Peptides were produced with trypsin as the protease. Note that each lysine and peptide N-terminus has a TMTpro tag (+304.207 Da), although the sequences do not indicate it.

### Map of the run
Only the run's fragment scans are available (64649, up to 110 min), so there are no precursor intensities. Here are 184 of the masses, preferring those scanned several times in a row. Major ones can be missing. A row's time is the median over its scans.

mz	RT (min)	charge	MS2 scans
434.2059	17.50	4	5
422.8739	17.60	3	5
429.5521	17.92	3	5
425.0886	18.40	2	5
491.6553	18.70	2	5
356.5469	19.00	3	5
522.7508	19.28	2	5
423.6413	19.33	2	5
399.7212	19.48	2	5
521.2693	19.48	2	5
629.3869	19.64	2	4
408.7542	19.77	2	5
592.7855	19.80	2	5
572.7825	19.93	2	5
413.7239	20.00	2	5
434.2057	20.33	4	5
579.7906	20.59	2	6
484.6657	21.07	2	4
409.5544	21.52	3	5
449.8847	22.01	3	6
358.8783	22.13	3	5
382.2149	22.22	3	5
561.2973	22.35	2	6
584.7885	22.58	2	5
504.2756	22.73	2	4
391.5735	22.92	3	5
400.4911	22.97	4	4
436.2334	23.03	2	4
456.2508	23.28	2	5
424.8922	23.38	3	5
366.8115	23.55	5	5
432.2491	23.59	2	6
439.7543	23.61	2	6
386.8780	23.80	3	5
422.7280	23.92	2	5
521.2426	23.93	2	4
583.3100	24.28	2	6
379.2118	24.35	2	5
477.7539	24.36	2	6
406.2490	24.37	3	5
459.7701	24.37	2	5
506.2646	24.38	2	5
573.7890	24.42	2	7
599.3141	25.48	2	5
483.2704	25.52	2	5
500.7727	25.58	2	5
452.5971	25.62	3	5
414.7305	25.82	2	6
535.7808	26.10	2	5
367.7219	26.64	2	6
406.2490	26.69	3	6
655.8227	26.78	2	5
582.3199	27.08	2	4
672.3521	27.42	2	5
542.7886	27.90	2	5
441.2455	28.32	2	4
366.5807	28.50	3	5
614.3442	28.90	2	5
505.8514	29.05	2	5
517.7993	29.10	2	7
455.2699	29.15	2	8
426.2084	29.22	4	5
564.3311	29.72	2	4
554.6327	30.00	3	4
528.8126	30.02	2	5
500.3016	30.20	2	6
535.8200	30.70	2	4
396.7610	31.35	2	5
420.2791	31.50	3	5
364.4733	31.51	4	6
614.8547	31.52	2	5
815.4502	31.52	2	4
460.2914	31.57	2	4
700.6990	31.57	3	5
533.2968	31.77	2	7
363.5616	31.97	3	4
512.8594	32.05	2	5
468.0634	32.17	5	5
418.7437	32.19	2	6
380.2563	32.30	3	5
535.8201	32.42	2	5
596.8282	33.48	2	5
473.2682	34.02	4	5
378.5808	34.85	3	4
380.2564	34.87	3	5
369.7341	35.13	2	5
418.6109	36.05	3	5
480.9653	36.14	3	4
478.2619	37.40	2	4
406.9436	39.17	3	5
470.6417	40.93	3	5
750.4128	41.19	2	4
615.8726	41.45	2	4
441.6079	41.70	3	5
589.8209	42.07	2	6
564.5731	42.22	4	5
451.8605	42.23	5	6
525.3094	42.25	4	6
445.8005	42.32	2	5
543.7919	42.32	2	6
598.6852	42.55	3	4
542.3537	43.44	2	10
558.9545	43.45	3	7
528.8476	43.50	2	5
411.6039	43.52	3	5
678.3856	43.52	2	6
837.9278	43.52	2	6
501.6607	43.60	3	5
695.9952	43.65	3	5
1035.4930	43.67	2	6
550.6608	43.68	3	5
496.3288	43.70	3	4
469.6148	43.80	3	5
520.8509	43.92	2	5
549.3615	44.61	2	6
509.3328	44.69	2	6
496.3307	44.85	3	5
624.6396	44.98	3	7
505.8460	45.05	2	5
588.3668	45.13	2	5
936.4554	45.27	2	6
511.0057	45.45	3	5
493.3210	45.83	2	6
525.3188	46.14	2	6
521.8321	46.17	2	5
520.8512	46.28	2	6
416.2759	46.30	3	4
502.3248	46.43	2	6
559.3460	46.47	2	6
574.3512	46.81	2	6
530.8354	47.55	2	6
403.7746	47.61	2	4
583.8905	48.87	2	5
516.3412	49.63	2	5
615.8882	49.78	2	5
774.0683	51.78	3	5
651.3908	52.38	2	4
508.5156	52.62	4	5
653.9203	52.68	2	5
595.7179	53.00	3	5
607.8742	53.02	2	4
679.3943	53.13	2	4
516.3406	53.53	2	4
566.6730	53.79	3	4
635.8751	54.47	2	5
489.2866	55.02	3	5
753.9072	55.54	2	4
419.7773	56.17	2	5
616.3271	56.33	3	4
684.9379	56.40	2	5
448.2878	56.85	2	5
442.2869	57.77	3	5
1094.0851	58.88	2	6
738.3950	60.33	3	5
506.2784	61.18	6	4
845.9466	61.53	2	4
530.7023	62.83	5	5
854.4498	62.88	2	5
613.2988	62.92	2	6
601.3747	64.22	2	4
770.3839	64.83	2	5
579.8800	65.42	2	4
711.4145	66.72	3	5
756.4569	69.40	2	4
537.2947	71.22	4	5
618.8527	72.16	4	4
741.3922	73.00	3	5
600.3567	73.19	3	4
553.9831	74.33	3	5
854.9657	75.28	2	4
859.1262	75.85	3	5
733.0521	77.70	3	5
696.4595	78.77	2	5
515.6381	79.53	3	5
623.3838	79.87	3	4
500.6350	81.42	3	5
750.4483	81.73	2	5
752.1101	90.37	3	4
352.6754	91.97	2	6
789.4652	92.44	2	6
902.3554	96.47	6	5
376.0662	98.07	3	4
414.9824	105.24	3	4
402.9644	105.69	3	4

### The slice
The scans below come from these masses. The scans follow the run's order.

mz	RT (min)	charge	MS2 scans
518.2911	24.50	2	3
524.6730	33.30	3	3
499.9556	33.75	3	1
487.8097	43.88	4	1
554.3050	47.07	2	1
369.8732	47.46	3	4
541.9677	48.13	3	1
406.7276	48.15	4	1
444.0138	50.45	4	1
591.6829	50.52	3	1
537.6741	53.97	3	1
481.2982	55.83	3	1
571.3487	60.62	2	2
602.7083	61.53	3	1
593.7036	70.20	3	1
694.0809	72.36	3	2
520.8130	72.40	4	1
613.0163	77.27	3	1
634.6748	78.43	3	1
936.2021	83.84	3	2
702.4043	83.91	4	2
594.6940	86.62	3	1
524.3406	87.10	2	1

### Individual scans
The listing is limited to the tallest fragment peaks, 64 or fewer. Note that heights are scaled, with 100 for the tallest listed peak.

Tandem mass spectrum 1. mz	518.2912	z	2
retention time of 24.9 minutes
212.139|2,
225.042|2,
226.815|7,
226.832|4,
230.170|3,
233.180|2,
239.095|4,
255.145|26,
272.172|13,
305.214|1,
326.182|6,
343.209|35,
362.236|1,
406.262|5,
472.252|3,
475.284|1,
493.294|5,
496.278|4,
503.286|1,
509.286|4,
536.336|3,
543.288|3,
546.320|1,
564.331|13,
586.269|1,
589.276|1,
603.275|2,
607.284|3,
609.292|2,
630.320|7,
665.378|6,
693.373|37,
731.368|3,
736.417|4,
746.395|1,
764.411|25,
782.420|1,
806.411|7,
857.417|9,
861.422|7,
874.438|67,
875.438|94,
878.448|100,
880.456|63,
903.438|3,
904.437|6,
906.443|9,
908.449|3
Best hit: TSAEAPR
Posterior probability: 99%
Next best: nothing close
Fragment ions: 255.15: y2-NH3, 272.17: y2, 305.21: tag ion, 326.18: y3-NH3, 343.21: y3, 406.26: b1, 472.25: y4, 475.28: b2-H2O, 493.29: b2, 509.29: precursor-H2O++, 536.34: a3, 543.29: y5, 546.32: b3-H2O, 564.33: b3, 630.32: y6, 665.38: a4, 693.37: b4, 736.42: a5, 746.40: b5-H2O, 764.41: b5

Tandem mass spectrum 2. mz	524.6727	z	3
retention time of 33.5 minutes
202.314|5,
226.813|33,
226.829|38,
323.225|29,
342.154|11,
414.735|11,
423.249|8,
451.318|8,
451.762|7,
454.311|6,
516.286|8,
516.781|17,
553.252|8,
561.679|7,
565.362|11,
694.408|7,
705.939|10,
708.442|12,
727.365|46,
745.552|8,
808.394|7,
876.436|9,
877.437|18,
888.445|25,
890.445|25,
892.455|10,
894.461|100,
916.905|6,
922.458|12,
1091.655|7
Best hit: no peptide assigned

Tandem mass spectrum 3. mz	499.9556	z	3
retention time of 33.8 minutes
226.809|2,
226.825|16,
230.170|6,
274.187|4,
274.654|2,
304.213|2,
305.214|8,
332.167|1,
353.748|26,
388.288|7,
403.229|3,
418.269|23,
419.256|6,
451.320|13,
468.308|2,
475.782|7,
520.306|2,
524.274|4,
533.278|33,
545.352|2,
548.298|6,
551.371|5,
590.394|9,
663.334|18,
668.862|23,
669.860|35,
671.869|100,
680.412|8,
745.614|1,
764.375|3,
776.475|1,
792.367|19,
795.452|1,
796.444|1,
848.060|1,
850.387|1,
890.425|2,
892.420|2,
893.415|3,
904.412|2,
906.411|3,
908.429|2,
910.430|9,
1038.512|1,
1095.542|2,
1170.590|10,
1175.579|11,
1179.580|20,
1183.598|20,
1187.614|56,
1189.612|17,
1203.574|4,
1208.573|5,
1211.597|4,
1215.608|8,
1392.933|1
Best hit: NEDEVRK
Posterior probability: 99%
Next best: nothing close
Fragment ions: 304.21: y2++, 305.21: tag ion, 353.75: y3++, 418.27: y4++, 419.26: b1, 451.32: y1, 475.78: y5++, 520.31: a2, 524.27: b6++, 548.30: b2, 590.39: y2-NH3, 764.38: a4, 792.37: b4

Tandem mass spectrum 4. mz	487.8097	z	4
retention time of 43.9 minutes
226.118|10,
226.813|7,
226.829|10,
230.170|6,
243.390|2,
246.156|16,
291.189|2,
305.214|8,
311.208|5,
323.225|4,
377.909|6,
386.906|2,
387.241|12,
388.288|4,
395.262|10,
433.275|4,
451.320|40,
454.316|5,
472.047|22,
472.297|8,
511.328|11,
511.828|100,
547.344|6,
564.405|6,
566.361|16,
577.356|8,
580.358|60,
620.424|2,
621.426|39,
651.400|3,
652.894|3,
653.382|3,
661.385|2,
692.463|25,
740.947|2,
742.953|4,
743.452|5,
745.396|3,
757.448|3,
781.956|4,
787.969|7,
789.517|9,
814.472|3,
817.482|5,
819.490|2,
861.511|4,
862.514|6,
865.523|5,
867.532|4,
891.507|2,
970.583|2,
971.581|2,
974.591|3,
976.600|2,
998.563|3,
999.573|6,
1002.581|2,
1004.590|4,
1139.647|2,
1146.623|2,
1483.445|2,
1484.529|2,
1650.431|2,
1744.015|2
Best hit: VKADHPAGIK
Posterior probability: 99%
Next best: nothing close
Fragment ions: 226.12: int. PAG, 305.21: tag ion, 387.24: b5+++, 395.26: y5++, 451.32: y1, 454.32: b3++, 511.83: b4++, 564.41: y2, 580.36: b5++, 621.43: y3, 692.46: y4, 740.95: b9-NH3++, 789.52: y5

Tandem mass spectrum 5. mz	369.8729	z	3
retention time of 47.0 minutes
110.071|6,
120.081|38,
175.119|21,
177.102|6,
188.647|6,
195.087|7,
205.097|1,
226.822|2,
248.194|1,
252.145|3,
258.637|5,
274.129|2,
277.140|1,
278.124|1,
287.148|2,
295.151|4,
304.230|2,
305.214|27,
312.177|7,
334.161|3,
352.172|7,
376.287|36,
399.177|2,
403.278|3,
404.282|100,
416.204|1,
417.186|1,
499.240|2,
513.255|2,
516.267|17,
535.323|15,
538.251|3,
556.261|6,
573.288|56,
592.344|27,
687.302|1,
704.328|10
Best hit: VMGFGHR
Posterior probability: 99%
Next best: nothing close
Fragment ions: 110.07: H immonium, 120.08: F immonium, 175.12: y1, 177.10: int. GF-CO, 195.09: int. GH, 205.10: int. GF, 258.64: y4++, 287.15: y5++, 295.15: y2-NH3, 305.21: tag ion, 312.18: y2, 352.17: y3-NH3, 376.29: a1, 399.18: int. GFGH, 404.28: b1, 499.24: y4-NH3, 516.27: y4, 535.32: b2, 556.26: y5-NH3, 573.29: y5, 592.34: b3, 687.30: y6-NH3, 704.33: y6

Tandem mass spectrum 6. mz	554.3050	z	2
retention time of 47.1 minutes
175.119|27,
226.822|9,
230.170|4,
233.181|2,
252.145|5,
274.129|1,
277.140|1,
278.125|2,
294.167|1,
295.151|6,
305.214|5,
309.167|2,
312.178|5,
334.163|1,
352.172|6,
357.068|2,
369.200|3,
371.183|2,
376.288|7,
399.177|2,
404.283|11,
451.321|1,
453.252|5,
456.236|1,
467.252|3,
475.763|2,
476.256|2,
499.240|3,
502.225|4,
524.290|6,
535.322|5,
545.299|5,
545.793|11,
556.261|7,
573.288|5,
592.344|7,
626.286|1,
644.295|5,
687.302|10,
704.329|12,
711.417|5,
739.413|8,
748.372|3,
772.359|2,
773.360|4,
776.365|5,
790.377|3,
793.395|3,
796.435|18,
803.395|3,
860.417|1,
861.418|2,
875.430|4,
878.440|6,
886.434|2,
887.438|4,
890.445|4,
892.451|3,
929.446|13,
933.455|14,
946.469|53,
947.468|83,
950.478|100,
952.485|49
Same neutral mass as scan 5, at another charge and at about the same time. The peaks in common include that scan's b1, b2, b3, y1, y2, y5 and y6.
Best hit: VMGFGHR
Posterior probability: 99%
Next best: nothing close
Fragment ions: 175.12: y1, 294.17: y2-H2O, 295.15: y2-NH3, 305.21: tag ion, 312.18: y2, 352.17: y3-NH3, 369.20: y3, 376.29: a1, 399.18: int. GFGH, 404.28: b1, 467.25: b6++, 499.24: y4-NH3, 535.32: b2, 545.30: precursor-H2O++, 545.79: precursor-NH3++, 556.26: y5-NH3, 573.29: y5, 592.34: b3, 687.30: y6-NH3, 704.33: y6, 711.42: a4, 739.41: b4, 796.44: b5

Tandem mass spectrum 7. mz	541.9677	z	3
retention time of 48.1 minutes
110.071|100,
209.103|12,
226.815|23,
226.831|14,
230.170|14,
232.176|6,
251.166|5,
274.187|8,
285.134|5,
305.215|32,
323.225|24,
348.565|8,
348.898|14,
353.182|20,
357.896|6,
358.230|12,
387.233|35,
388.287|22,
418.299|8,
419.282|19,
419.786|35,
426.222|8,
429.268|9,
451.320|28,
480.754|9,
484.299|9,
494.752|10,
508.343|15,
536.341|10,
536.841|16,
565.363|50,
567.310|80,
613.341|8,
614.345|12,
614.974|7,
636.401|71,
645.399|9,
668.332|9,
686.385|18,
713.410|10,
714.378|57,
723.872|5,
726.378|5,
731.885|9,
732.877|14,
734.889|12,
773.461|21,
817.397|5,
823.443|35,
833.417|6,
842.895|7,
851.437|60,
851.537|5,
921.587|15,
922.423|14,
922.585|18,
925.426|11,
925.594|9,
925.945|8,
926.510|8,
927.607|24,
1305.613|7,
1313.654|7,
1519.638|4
Best hit: FDFHHANK
Posterior probability: 99%
Next best: nothing close
Fragment ions: 110.07: H immonium, 209.10: int. HA, 285.13: int. FH, 305.22: tag ion, 387.23: y4++, 426.22: b4++, 451.32: y1, 494.75: b5++, 565.36: y2, 567.31: b2, 636.40: y3, 686.39: a3, 714.38: b3, 773.46: y4, 823.44: a4, 851.44: b4

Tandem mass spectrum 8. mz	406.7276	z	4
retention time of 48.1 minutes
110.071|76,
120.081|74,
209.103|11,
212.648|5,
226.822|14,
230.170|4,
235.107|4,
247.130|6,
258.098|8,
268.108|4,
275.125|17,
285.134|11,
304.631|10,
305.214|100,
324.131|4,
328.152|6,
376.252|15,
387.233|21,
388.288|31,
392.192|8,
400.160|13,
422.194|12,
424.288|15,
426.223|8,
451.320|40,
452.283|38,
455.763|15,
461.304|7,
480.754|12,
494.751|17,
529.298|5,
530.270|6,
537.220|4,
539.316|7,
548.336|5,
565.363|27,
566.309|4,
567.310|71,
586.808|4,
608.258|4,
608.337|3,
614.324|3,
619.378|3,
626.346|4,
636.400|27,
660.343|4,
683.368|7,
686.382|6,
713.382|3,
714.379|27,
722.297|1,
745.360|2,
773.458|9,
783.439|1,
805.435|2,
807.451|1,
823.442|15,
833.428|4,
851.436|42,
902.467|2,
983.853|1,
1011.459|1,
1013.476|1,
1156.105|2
Same neutral mass as scan 7, in a different charge state and at about the same time. The peaks in common include that scan's b4, b4++, b5++, y1, y2, y3, y4 and y4++.
Best hit: FDFHHANK
Posterior probability: 99%
Next best: nothing close
Fragment ions: 110.07: H immonium, 120.08: F immonium, 209.10: int. HA, 247.13: int. HH-CO, 275.13: int. HH, 285.13: int. FH, 305.21: tag ion, 387.23: y4++, 400.16: int. DFH, 422.19: int. FHH, 424.29: a1, 426.22: b4++, 451.32: y1, 452.28: b1, 455.76: y5++, 494.75: b5++, 529.30: y6++, 530.27: b6++, 537.22: int. DFHH, 539.32: a2, 548.34: y2-NH3, 565.36: y2, 567.31: b2, 586.81: y7++, 619.38: y3-NH3, 636.40: y3, 686.38: a3, 714.38: b3, 773.46: y4, 823.44: a4, 833.43: b4-H2O, 851.44: b4

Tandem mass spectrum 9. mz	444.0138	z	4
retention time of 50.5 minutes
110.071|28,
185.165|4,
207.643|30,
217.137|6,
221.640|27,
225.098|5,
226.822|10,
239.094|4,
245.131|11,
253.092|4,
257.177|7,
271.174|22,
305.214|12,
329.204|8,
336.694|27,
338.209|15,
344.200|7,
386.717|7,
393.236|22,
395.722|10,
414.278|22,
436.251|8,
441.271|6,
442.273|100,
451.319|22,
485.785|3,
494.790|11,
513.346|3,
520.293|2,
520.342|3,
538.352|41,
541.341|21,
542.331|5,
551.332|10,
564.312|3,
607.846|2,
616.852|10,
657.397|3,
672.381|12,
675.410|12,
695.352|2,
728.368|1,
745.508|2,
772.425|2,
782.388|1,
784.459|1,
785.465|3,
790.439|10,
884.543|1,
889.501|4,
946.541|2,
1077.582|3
Best hit: HVMLVVDHSK
Posterior probability: 99%
Next best: nothing close
Fragment ions: 110.07: H immonium, 217.14: int. ML-CO, 221.64: b1++, 225.10: int. HS, 245.13: int. ML, 253.09: int. DH, 271.17: b2++, 305.21: tag ion, 329.20: y3-H2O++, 336.69: b3++, 338.21: y3++, 344.20: int. VML, 386.72: y4-H2O++, 393.24: b4++, 395.72: y4++, 414.28: a1, 436.25: y5-H2O++, 442.27: b1, 451.32: y1, 485.79: y6-H2O++, 494.79: y6++, 513.35: a2, 520.34: y2-H2O, 538.35: y2, 541.34: b2, 542.33: y7-H2O++, 551.33: y7++, 607.85: y8-H2O++, 616.85: y8++, 657.40: y3-H2O, 672.38: b3, 675.41: y3, 772.43: y4-H2O, 785.47: b4, 790.44: y4, 889.50: y5

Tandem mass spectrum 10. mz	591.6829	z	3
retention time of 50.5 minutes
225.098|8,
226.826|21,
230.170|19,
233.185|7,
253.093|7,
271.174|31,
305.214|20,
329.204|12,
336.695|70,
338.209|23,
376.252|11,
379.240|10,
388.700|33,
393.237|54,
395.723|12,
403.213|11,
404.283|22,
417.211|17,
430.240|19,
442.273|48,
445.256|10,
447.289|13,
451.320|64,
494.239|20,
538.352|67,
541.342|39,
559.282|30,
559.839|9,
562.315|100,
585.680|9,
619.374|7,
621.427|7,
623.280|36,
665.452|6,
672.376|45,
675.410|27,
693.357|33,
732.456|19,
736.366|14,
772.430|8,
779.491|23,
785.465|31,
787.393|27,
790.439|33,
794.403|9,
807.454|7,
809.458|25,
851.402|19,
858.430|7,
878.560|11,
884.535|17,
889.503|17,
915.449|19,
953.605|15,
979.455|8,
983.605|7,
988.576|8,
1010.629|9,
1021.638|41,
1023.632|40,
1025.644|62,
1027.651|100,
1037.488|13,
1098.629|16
The same neutral mass as scan 9, at another charge and at about the same time. The peaks in common include scan 9's b4++, y1, y2, y3, y3++, y4, y4++ and y5.
Best hit: HVMLVVDHSK
Posterior probability: 99%
Next best: nothing close
Fragment ions: 225.10: int. HS, 253.09: int. DH, 271.17: b2++, 305.21: tag ion, 329.20: y3-H2O++, 336.70: b3++, 338.21: y3++, 393.24: b4++, 395.72: y4++, 442.27: b1, 445.26: y5++, 451.32: y1, 538.35: y2, 541.34: b2, 585.68: precursor-H2O+++, 672.38: b3, 675.41: y3, 772.43: y4-H2O, 785.47: b4, 790.44: y4, 884.54: b5, 889.50: y5, 983.61: b6, 988.58: y6, 1098.63: b7
Probable second peptide in the scan: AADMTGADIEAM[Oxidation]TR, 3+, precursor 591.62. Ions: 447.29: b2, 494.24: y4, 562.32: b3, 623.28: y5, 693.36: b4, 736.37: y6, 794.40: b5, 979.46: y9, 1037.49: b8

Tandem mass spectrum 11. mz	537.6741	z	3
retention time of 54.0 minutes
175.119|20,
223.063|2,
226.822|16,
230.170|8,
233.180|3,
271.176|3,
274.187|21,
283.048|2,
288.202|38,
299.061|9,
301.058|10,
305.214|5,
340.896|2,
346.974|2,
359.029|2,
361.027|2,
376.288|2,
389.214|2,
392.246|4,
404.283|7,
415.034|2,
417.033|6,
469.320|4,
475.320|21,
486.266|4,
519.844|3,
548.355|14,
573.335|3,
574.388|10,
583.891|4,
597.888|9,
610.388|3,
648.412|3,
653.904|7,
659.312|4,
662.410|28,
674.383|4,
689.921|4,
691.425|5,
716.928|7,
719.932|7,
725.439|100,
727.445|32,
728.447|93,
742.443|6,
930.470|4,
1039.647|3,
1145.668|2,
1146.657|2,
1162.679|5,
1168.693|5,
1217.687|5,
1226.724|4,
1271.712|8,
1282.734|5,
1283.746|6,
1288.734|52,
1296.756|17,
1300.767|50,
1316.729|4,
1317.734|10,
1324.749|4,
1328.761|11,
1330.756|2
Best hit: SLKTGVELR
Posterior probability: 99%
Next best: nothing close
Fragment ions: 175.12: y1, 271.18: y2-NH3, 288.20: y2, 305.21: tag ion, 392.25: b1, 469.32: b3++, 519.84: b4++, 548.36: b5++, 573.34: y5, 597.89: b6++, 610.39: y8++, 662.41: b7++, 674.38: y6

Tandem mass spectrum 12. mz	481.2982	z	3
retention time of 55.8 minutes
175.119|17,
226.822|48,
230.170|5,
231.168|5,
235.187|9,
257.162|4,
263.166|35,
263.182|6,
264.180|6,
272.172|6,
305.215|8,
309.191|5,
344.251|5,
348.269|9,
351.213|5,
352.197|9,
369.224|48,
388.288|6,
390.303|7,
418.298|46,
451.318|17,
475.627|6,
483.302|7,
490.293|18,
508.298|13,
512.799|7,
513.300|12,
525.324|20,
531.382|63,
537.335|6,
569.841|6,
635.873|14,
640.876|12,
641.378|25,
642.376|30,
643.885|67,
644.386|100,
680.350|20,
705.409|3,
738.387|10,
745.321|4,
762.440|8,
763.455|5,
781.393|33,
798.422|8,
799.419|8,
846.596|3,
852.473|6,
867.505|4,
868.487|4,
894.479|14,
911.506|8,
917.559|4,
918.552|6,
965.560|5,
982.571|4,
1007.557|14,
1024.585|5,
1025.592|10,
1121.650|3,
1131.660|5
Best hit: LLITGDRPPR
Posterior probability: 99%
Next best: nothing close
Fragment ions: 175.12: y1, 263.17: y4++, 272.17: y2, 305.22: tag ion, 351.21: y3-H2O, 352.20: y3-NH3, 369.22: y3, 390.30: a1, 418.30: b1, 475.63: precursor-NH3+++, 508.30: y4-NH3, 512.80: y9++, 525.32: y4, 531.38: b2, 537.34: b7++, 680.35: y6-NH3, 781.39: y7-NH3, 798.42: y7, 894.48: y8-NH3, 911.51: y8, 917.56: b6, 1007.56: y9-NH3, 1024.59: y9

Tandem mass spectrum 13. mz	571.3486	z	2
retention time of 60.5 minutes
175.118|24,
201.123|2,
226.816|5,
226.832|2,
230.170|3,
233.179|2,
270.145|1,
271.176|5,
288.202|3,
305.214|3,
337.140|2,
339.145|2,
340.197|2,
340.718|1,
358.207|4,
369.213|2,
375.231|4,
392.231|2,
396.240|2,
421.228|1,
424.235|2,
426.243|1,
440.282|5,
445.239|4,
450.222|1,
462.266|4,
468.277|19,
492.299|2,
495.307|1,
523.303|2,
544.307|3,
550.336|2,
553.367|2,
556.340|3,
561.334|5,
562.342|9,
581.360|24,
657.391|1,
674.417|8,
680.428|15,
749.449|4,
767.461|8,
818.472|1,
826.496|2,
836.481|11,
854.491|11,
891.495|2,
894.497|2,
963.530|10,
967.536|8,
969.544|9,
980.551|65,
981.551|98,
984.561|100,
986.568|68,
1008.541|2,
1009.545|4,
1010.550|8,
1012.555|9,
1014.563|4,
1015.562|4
Best hit: YIVSSLR
Posterior probability: 99%
Next best: nothing close
Fragment ions: 175.12: y1, 271.18: y2-NH3, 288.20: y2, 305.21: tag ion, 358.21: y3-NH3, 375.23: y3, 440.28: a1, 445.24: y4-NH3, 462.27: y4, 468.28: b1, 544.31: y5-NH3, 553.37: a2, 561.33: y5, 562.34: precursor-H2O++, 581.36: b2, 657.39: y6-NH3, 674.42: y6, 680.43: b3, 749.45: b4-H2O, 767.46: b4, 826.50: a5, 836.48: b5-H2O, 854.49: b5

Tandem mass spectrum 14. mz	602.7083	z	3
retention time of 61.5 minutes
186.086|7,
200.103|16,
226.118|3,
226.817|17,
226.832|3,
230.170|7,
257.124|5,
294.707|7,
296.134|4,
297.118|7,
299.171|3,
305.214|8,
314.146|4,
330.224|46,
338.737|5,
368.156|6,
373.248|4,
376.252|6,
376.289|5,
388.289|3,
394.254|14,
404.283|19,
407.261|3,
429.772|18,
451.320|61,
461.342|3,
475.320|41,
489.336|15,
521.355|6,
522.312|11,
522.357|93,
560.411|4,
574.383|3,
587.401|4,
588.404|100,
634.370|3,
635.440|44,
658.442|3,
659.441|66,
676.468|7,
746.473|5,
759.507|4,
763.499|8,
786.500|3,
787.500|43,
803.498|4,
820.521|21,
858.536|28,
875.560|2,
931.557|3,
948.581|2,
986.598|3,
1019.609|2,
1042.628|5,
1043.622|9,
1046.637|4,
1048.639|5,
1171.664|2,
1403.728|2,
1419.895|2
Best hit: VALAQAQGQLAK
Posterior probability: 99%
Next best: nothing close
Fragment ions: 186.09: int. QG, 200.10: int. AQ, 257.12: int. AQG, 299.17: int. GQL, 305.21: tag ion, 314.15: int. QGQ, 376.29: a1, 404.28: b1, 451.32: y1, 475.32: b2, 522.36: y2, 560.41: a3, 588.40: b3, 635.44: y3, 659.44: b4, 746.47: y4-NH3, 759.51: a5, 763.50: y4, 787.50: b5, 803.50: y5-NH3, 820.52: y5, 858.54: b6, 931.56: y6-NH3, 948.58: y6, 986.60: b7, 1019.61: y7, 1043.62: b8

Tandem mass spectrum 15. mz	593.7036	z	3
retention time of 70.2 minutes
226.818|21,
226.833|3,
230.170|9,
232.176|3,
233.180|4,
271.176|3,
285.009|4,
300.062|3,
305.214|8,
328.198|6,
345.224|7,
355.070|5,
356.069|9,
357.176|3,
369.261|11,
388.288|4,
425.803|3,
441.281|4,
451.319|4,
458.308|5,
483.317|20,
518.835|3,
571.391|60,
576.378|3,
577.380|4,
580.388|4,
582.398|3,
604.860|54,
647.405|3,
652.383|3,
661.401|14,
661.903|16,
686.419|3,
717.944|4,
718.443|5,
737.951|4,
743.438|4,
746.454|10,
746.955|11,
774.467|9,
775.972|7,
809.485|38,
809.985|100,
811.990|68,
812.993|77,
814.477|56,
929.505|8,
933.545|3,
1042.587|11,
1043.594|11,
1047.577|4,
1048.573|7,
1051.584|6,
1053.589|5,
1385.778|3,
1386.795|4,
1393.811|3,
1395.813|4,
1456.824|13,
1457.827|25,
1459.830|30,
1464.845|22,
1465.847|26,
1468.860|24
Best hit: KLDAGDIIGIR
Posterior probability: 99%
Next best: nothing close
Fragment ions: 271.18: y2-NH3, 305.21: tag ion, 328.20: y3-NH3, 345.22: y3, 357.18: int. LDAG, 369.26: b1++, 425.80: b2++, 441.28: y4-NH3, 458.31: y4, 483.32: b3++, 518.84: b4++, 571.39: y5, 604.86: b6++, 661.40: b7++, 661.90: b7++ iso1, 686.42: y6, 717.94: b8++, 718.44: b8++ iso1, 743.44: y7, 746.45: b9++, 746.96: b9++ iso1, 814.48: y8, 929.51: y9, 1042.59: y10, 1043.59: y10 iso1

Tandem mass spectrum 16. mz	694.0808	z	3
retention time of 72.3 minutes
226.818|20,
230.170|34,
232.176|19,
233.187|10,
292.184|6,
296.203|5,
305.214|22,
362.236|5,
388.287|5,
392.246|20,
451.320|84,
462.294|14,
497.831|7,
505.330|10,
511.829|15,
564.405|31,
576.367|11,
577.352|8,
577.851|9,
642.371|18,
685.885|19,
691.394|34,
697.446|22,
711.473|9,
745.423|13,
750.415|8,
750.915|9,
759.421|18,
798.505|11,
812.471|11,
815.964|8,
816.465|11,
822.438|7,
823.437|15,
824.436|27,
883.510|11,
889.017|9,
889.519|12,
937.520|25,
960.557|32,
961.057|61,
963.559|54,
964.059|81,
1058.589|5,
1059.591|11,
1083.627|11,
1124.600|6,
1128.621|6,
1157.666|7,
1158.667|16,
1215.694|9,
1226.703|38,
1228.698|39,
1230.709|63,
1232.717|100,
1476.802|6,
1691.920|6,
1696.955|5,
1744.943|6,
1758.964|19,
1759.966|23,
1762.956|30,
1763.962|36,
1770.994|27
Best hit: GKEVMESFIK
Posterior probability: 90%
Next best: nothing close
Fragment ions: 305.21: tag ion, 362.24: b1, 451.32: y1, 462.29: b3++, 511.83: b4++, 564.41: y2, 577.35: b5++, 577.85: b5++ iso1, 711.47: y3, 798.51: y4, 1058.59: y6, 1157.67: y7

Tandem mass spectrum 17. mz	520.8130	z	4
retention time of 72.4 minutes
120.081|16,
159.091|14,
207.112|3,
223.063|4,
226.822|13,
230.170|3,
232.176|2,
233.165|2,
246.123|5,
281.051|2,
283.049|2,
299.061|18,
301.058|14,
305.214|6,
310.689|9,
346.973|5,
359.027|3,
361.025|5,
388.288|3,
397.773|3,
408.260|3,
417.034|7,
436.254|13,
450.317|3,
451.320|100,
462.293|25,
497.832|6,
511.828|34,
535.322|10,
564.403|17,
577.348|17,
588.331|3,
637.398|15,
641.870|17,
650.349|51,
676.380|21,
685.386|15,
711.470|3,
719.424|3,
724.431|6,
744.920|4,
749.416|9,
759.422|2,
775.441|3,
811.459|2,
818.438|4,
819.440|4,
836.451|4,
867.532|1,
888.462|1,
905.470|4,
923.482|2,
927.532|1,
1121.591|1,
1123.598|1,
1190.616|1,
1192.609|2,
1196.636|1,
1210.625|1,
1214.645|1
Same neutral mass as scan 16, at another charge and at about the same time. The peaks in common include scan 16's b3++, b4++, b5++, y1, y2 and y3.
Best hit: GKEVMESFIK
Posterior probability: 99%
Next best: nothing close
Fragment ions: 120.08: F immonium, 305.21: tag ion, 397.77: b2++, 451.32: y1, 462.29: b3++, 511.83: b4++, 564.40: y2, 577.35: b5++, 641.87: b6++, 676.38: b7-H2O++, 685.39: b7++, 711.47: y3
Probable second peptide in the scan: MVDVSSWK, 3+, precursor 520.63. Ions: 535.32: b2, 637.40: y2, 650.35: b3, 724.43: y3, 749.42: b4, 811.46: y4, 836.45: b5, 923.48: b6

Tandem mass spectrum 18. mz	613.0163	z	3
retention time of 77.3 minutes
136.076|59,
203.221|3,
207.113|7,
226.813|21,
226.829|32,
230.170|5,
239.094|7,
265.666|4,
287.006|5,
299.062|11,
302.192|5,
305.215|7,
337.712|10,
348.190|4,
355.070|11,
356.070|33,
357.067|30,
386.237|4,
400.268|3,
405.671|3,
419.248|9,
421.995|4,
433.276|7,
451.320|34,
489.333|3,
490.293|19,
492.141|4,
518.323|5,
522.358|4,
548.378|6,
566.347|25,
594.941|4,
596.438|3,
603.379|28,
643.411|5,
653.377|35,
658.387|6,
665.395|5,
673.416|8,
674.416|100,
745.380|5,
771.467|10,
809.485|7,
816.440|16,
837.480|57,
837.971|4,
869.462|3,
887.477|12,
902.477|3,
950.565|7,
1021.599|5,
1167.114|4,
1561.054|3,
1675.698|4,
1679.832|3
Best hit: NALAYLAYSDK
Posterior probability: 99%
Next best: nothing close
Fragment ions: 136.08: Y immonium, 305.22: tag ion, 348.19: int. LAY, 451.32: y1, 490.29: b2, 566.35: y2, 603.38: b3, 653.38: y3, 674.42: b4, 809.49: a5, 816.44: y4, 837.48: b5, 869.46: y5-H2O, 887.48: y5, 950.57: b6, 1021.60: b7

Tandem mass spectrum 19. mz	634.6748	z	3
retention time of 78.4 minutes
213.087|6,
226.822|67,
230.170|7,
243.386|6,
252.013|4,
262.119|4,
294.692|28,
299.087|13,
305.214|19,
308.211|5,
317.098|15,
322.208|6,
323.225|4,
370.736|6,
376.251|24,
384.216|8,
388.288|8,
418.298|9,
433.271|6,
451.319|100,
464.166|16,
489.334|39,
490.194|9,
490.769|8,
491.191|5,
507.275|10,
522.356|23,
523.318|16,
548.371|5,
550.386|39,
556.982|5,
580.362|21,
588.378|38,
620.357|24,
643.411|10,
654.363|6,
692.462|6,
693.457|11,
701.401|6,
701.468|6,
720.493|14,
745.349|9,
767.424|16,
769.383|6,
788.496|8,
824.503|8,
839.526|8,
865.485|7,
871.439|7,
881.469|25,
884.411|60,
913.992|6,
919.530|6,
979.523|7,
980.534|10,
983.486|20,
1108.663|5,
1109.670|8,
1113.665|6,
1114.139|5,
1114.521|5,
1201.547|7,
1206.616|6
Best hit: AFMDDVMSLHK
Posterior probability: 99%
Next best: nothing close
Fragment ions: 294.69: y2++, 305.21: tag ion, 376.25: b1, 451.32: y1, 523.32: b2, 588.38: y2, 654.36: b3, 701.47: y3, 769.38: b4, 788.50: y4, 884.41: b5, 919.53: y5, 983.49: b6, 1114.52: b7, 1201.55: b8

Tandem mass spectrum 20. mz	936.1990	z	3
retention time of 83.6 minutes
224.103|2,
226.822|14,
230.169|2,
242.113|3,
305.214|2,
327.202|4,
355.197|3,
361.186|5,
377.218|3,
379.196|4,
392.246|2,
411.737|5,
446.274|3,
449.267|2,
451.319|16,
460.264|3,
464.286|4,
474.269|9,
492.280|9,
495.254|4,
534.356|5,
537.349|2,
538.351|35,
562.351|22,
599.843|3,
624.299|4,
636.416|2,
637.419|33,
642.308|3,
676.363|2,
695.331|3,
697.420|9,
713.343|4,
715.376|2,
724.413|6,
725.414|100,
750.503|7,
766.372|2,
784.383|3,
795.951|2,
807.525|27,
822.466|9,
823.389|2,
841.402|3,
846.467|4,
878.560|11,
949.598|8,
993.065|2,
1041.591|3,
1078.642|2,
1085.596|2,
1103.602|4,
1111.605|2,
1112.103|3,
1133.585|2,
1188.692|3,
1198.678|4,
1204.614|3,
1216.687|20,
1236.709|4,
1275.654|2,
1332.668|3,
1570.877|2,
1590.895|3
Best hit: SGLYPPPSLPSGLGTEAAGIVSK
Posterior probability: 99%
Next best: nothing close
Fragment ions: 224.10: int. PSG-H2O, 242.11: int. PSG, 305.21: tag ion, 355.20: int. LPSG, 379.20: int. PPPS, 392.25: b1, 449.27: b2, 451.32: y1, 492.28: int. PPPSL, 534.36: a3, 538.35: y2, 562.35: b3, 637.42: y3, 697.42: a4, 725.41: b4, 750.50: y4, 795.95: y14++, 807.53: y5, 822.47: b5, 878.56: y6, 949.60: y7, 993.07: y18++, 1041.59: y19++, 1078.64: y8, 1085.60: b8-H2O, 1103.60: b8, 1188.69: a9, 1198.68: b9-H2O, 1216.69: b9, 1236.71: y10, 1570.88: b13, 1590.90: y14

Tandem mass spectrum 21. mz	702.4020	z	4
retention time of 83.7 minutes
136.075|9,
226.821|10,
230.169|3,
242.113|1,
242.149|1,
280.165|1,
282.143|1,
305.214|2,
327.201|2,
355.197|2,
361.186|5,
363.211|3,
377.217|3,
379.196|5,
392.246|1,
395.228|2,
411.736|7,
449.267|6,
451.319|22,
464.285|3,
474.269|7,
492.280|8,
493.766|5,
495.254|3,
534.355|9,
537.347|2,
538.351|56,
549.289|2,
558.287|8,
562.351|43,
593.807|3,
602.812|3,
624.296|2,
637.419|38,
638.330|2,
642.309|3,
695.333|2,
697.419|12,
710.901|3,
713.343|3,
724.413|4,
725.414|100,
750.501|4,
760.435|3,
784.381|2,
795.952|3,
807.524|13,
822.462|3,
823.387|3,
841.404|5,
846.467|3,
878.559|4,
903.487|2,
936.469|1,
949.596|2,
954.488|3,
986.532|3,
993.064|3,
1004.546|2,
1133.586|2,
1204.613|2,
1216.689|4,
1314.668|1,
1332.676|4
The same neutral mass as scan 20, in a different charge state and at about the same time. Recurring here: scan 20's y2, y3, y4, y5, y6, y7, y14++ and y18++.
Best hit: SGLYPPPSLPSGLGTEAAGIVSK
Posterior probability: 99%
Next best: nothing close
Fragment ions: 136.08: Y immonium, 242.11: int. PSG, 242.15: int. AGI, 282.14: int. PPS, 305.21: tag ion, 355.20: int. LPSG, 379.20: int. PPPS, 392.25: b1, 395.23: int. PPSL, 449.27: b2, 451.32: y1, 492.28: int. PPPSL, 534.36: a3, 538.35: y2, 562.35: b3, 637.42: y3, 697.42: a4, 725.41: b4, 750.50: y4, 795.95: y14++, 807.52: y5, 822.46: b5, 878.56: y6, 949.60: y7, 993.06: y18++, 1216.69: b9

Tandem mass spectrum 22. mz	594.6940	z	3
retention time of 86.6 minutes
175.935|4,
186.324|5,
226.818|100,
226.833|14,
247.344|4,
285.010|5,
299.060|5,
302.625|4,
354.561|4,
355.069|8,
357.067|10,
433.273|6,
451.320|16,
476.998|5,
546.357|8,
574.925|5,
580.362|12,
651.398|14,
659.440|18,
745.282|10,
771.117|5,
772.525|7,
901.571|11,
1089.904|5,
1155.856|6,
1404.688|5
Best hit: QIILEMVAEK
Posterior probability: 99%
Next best: nothing close
Fragment ions: 433.27: b1, 451.32: y1, 546.36: b2, 580.36: y2, 651.40: y3, 659.44: b3, 772.53: b4, 901.57: b5

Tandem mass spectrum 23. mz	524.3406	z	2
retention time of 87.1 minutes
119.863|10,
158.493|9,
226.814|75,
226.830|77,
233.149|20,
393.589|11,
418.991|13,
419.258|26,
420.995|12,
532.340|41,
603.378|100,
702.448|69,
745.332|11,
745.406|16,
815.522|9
Best hit: NIAVITI
Posterior probability: 85%
Next best: anything else (15%)
Fragment ions: 233.15: y2, 419.26: b1, 532.34: b2, 603.38: b3, 702.45: b4, 815.52: b5

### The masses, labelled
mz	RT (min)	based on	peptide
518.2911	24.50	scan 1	TSAEAPR
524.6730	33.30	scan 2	unknown
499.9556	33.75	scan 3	NEDEVRK
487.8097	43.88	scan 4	VKADHPAGIK
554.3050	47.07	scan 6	VMGFGHR
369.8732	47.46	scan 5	VMGFGHR
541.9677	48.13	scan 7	FDFHHANK
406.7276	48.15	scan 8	FDFHHANK
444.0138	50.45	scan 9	HVMLVVDHSK
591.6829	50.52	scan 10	HVMLVVDHSK
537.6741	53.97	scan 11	SLKTGVELR
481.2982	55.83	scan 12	LLITGDRPPR
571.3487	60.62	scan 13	YIVSSLR
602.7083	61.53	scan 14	VALAQAQGQLAK
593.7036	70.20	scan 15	KLDAGDIIGIR
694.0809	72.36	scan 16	GKEVMESFIK
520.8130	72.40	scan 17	GKEVMESFIK
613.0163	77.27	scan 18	NALAYLAYSDK
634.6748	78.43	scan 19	AFMDDVMSLHK
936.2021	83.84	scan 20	SGLYPPPSLPSGLGTEAAGIVSK
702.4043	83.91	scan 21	SGLYPPPSLPSGLGTEAAGIVSK
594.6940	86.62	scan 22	QIILEMVAEK
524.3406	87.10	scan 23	NIAVITI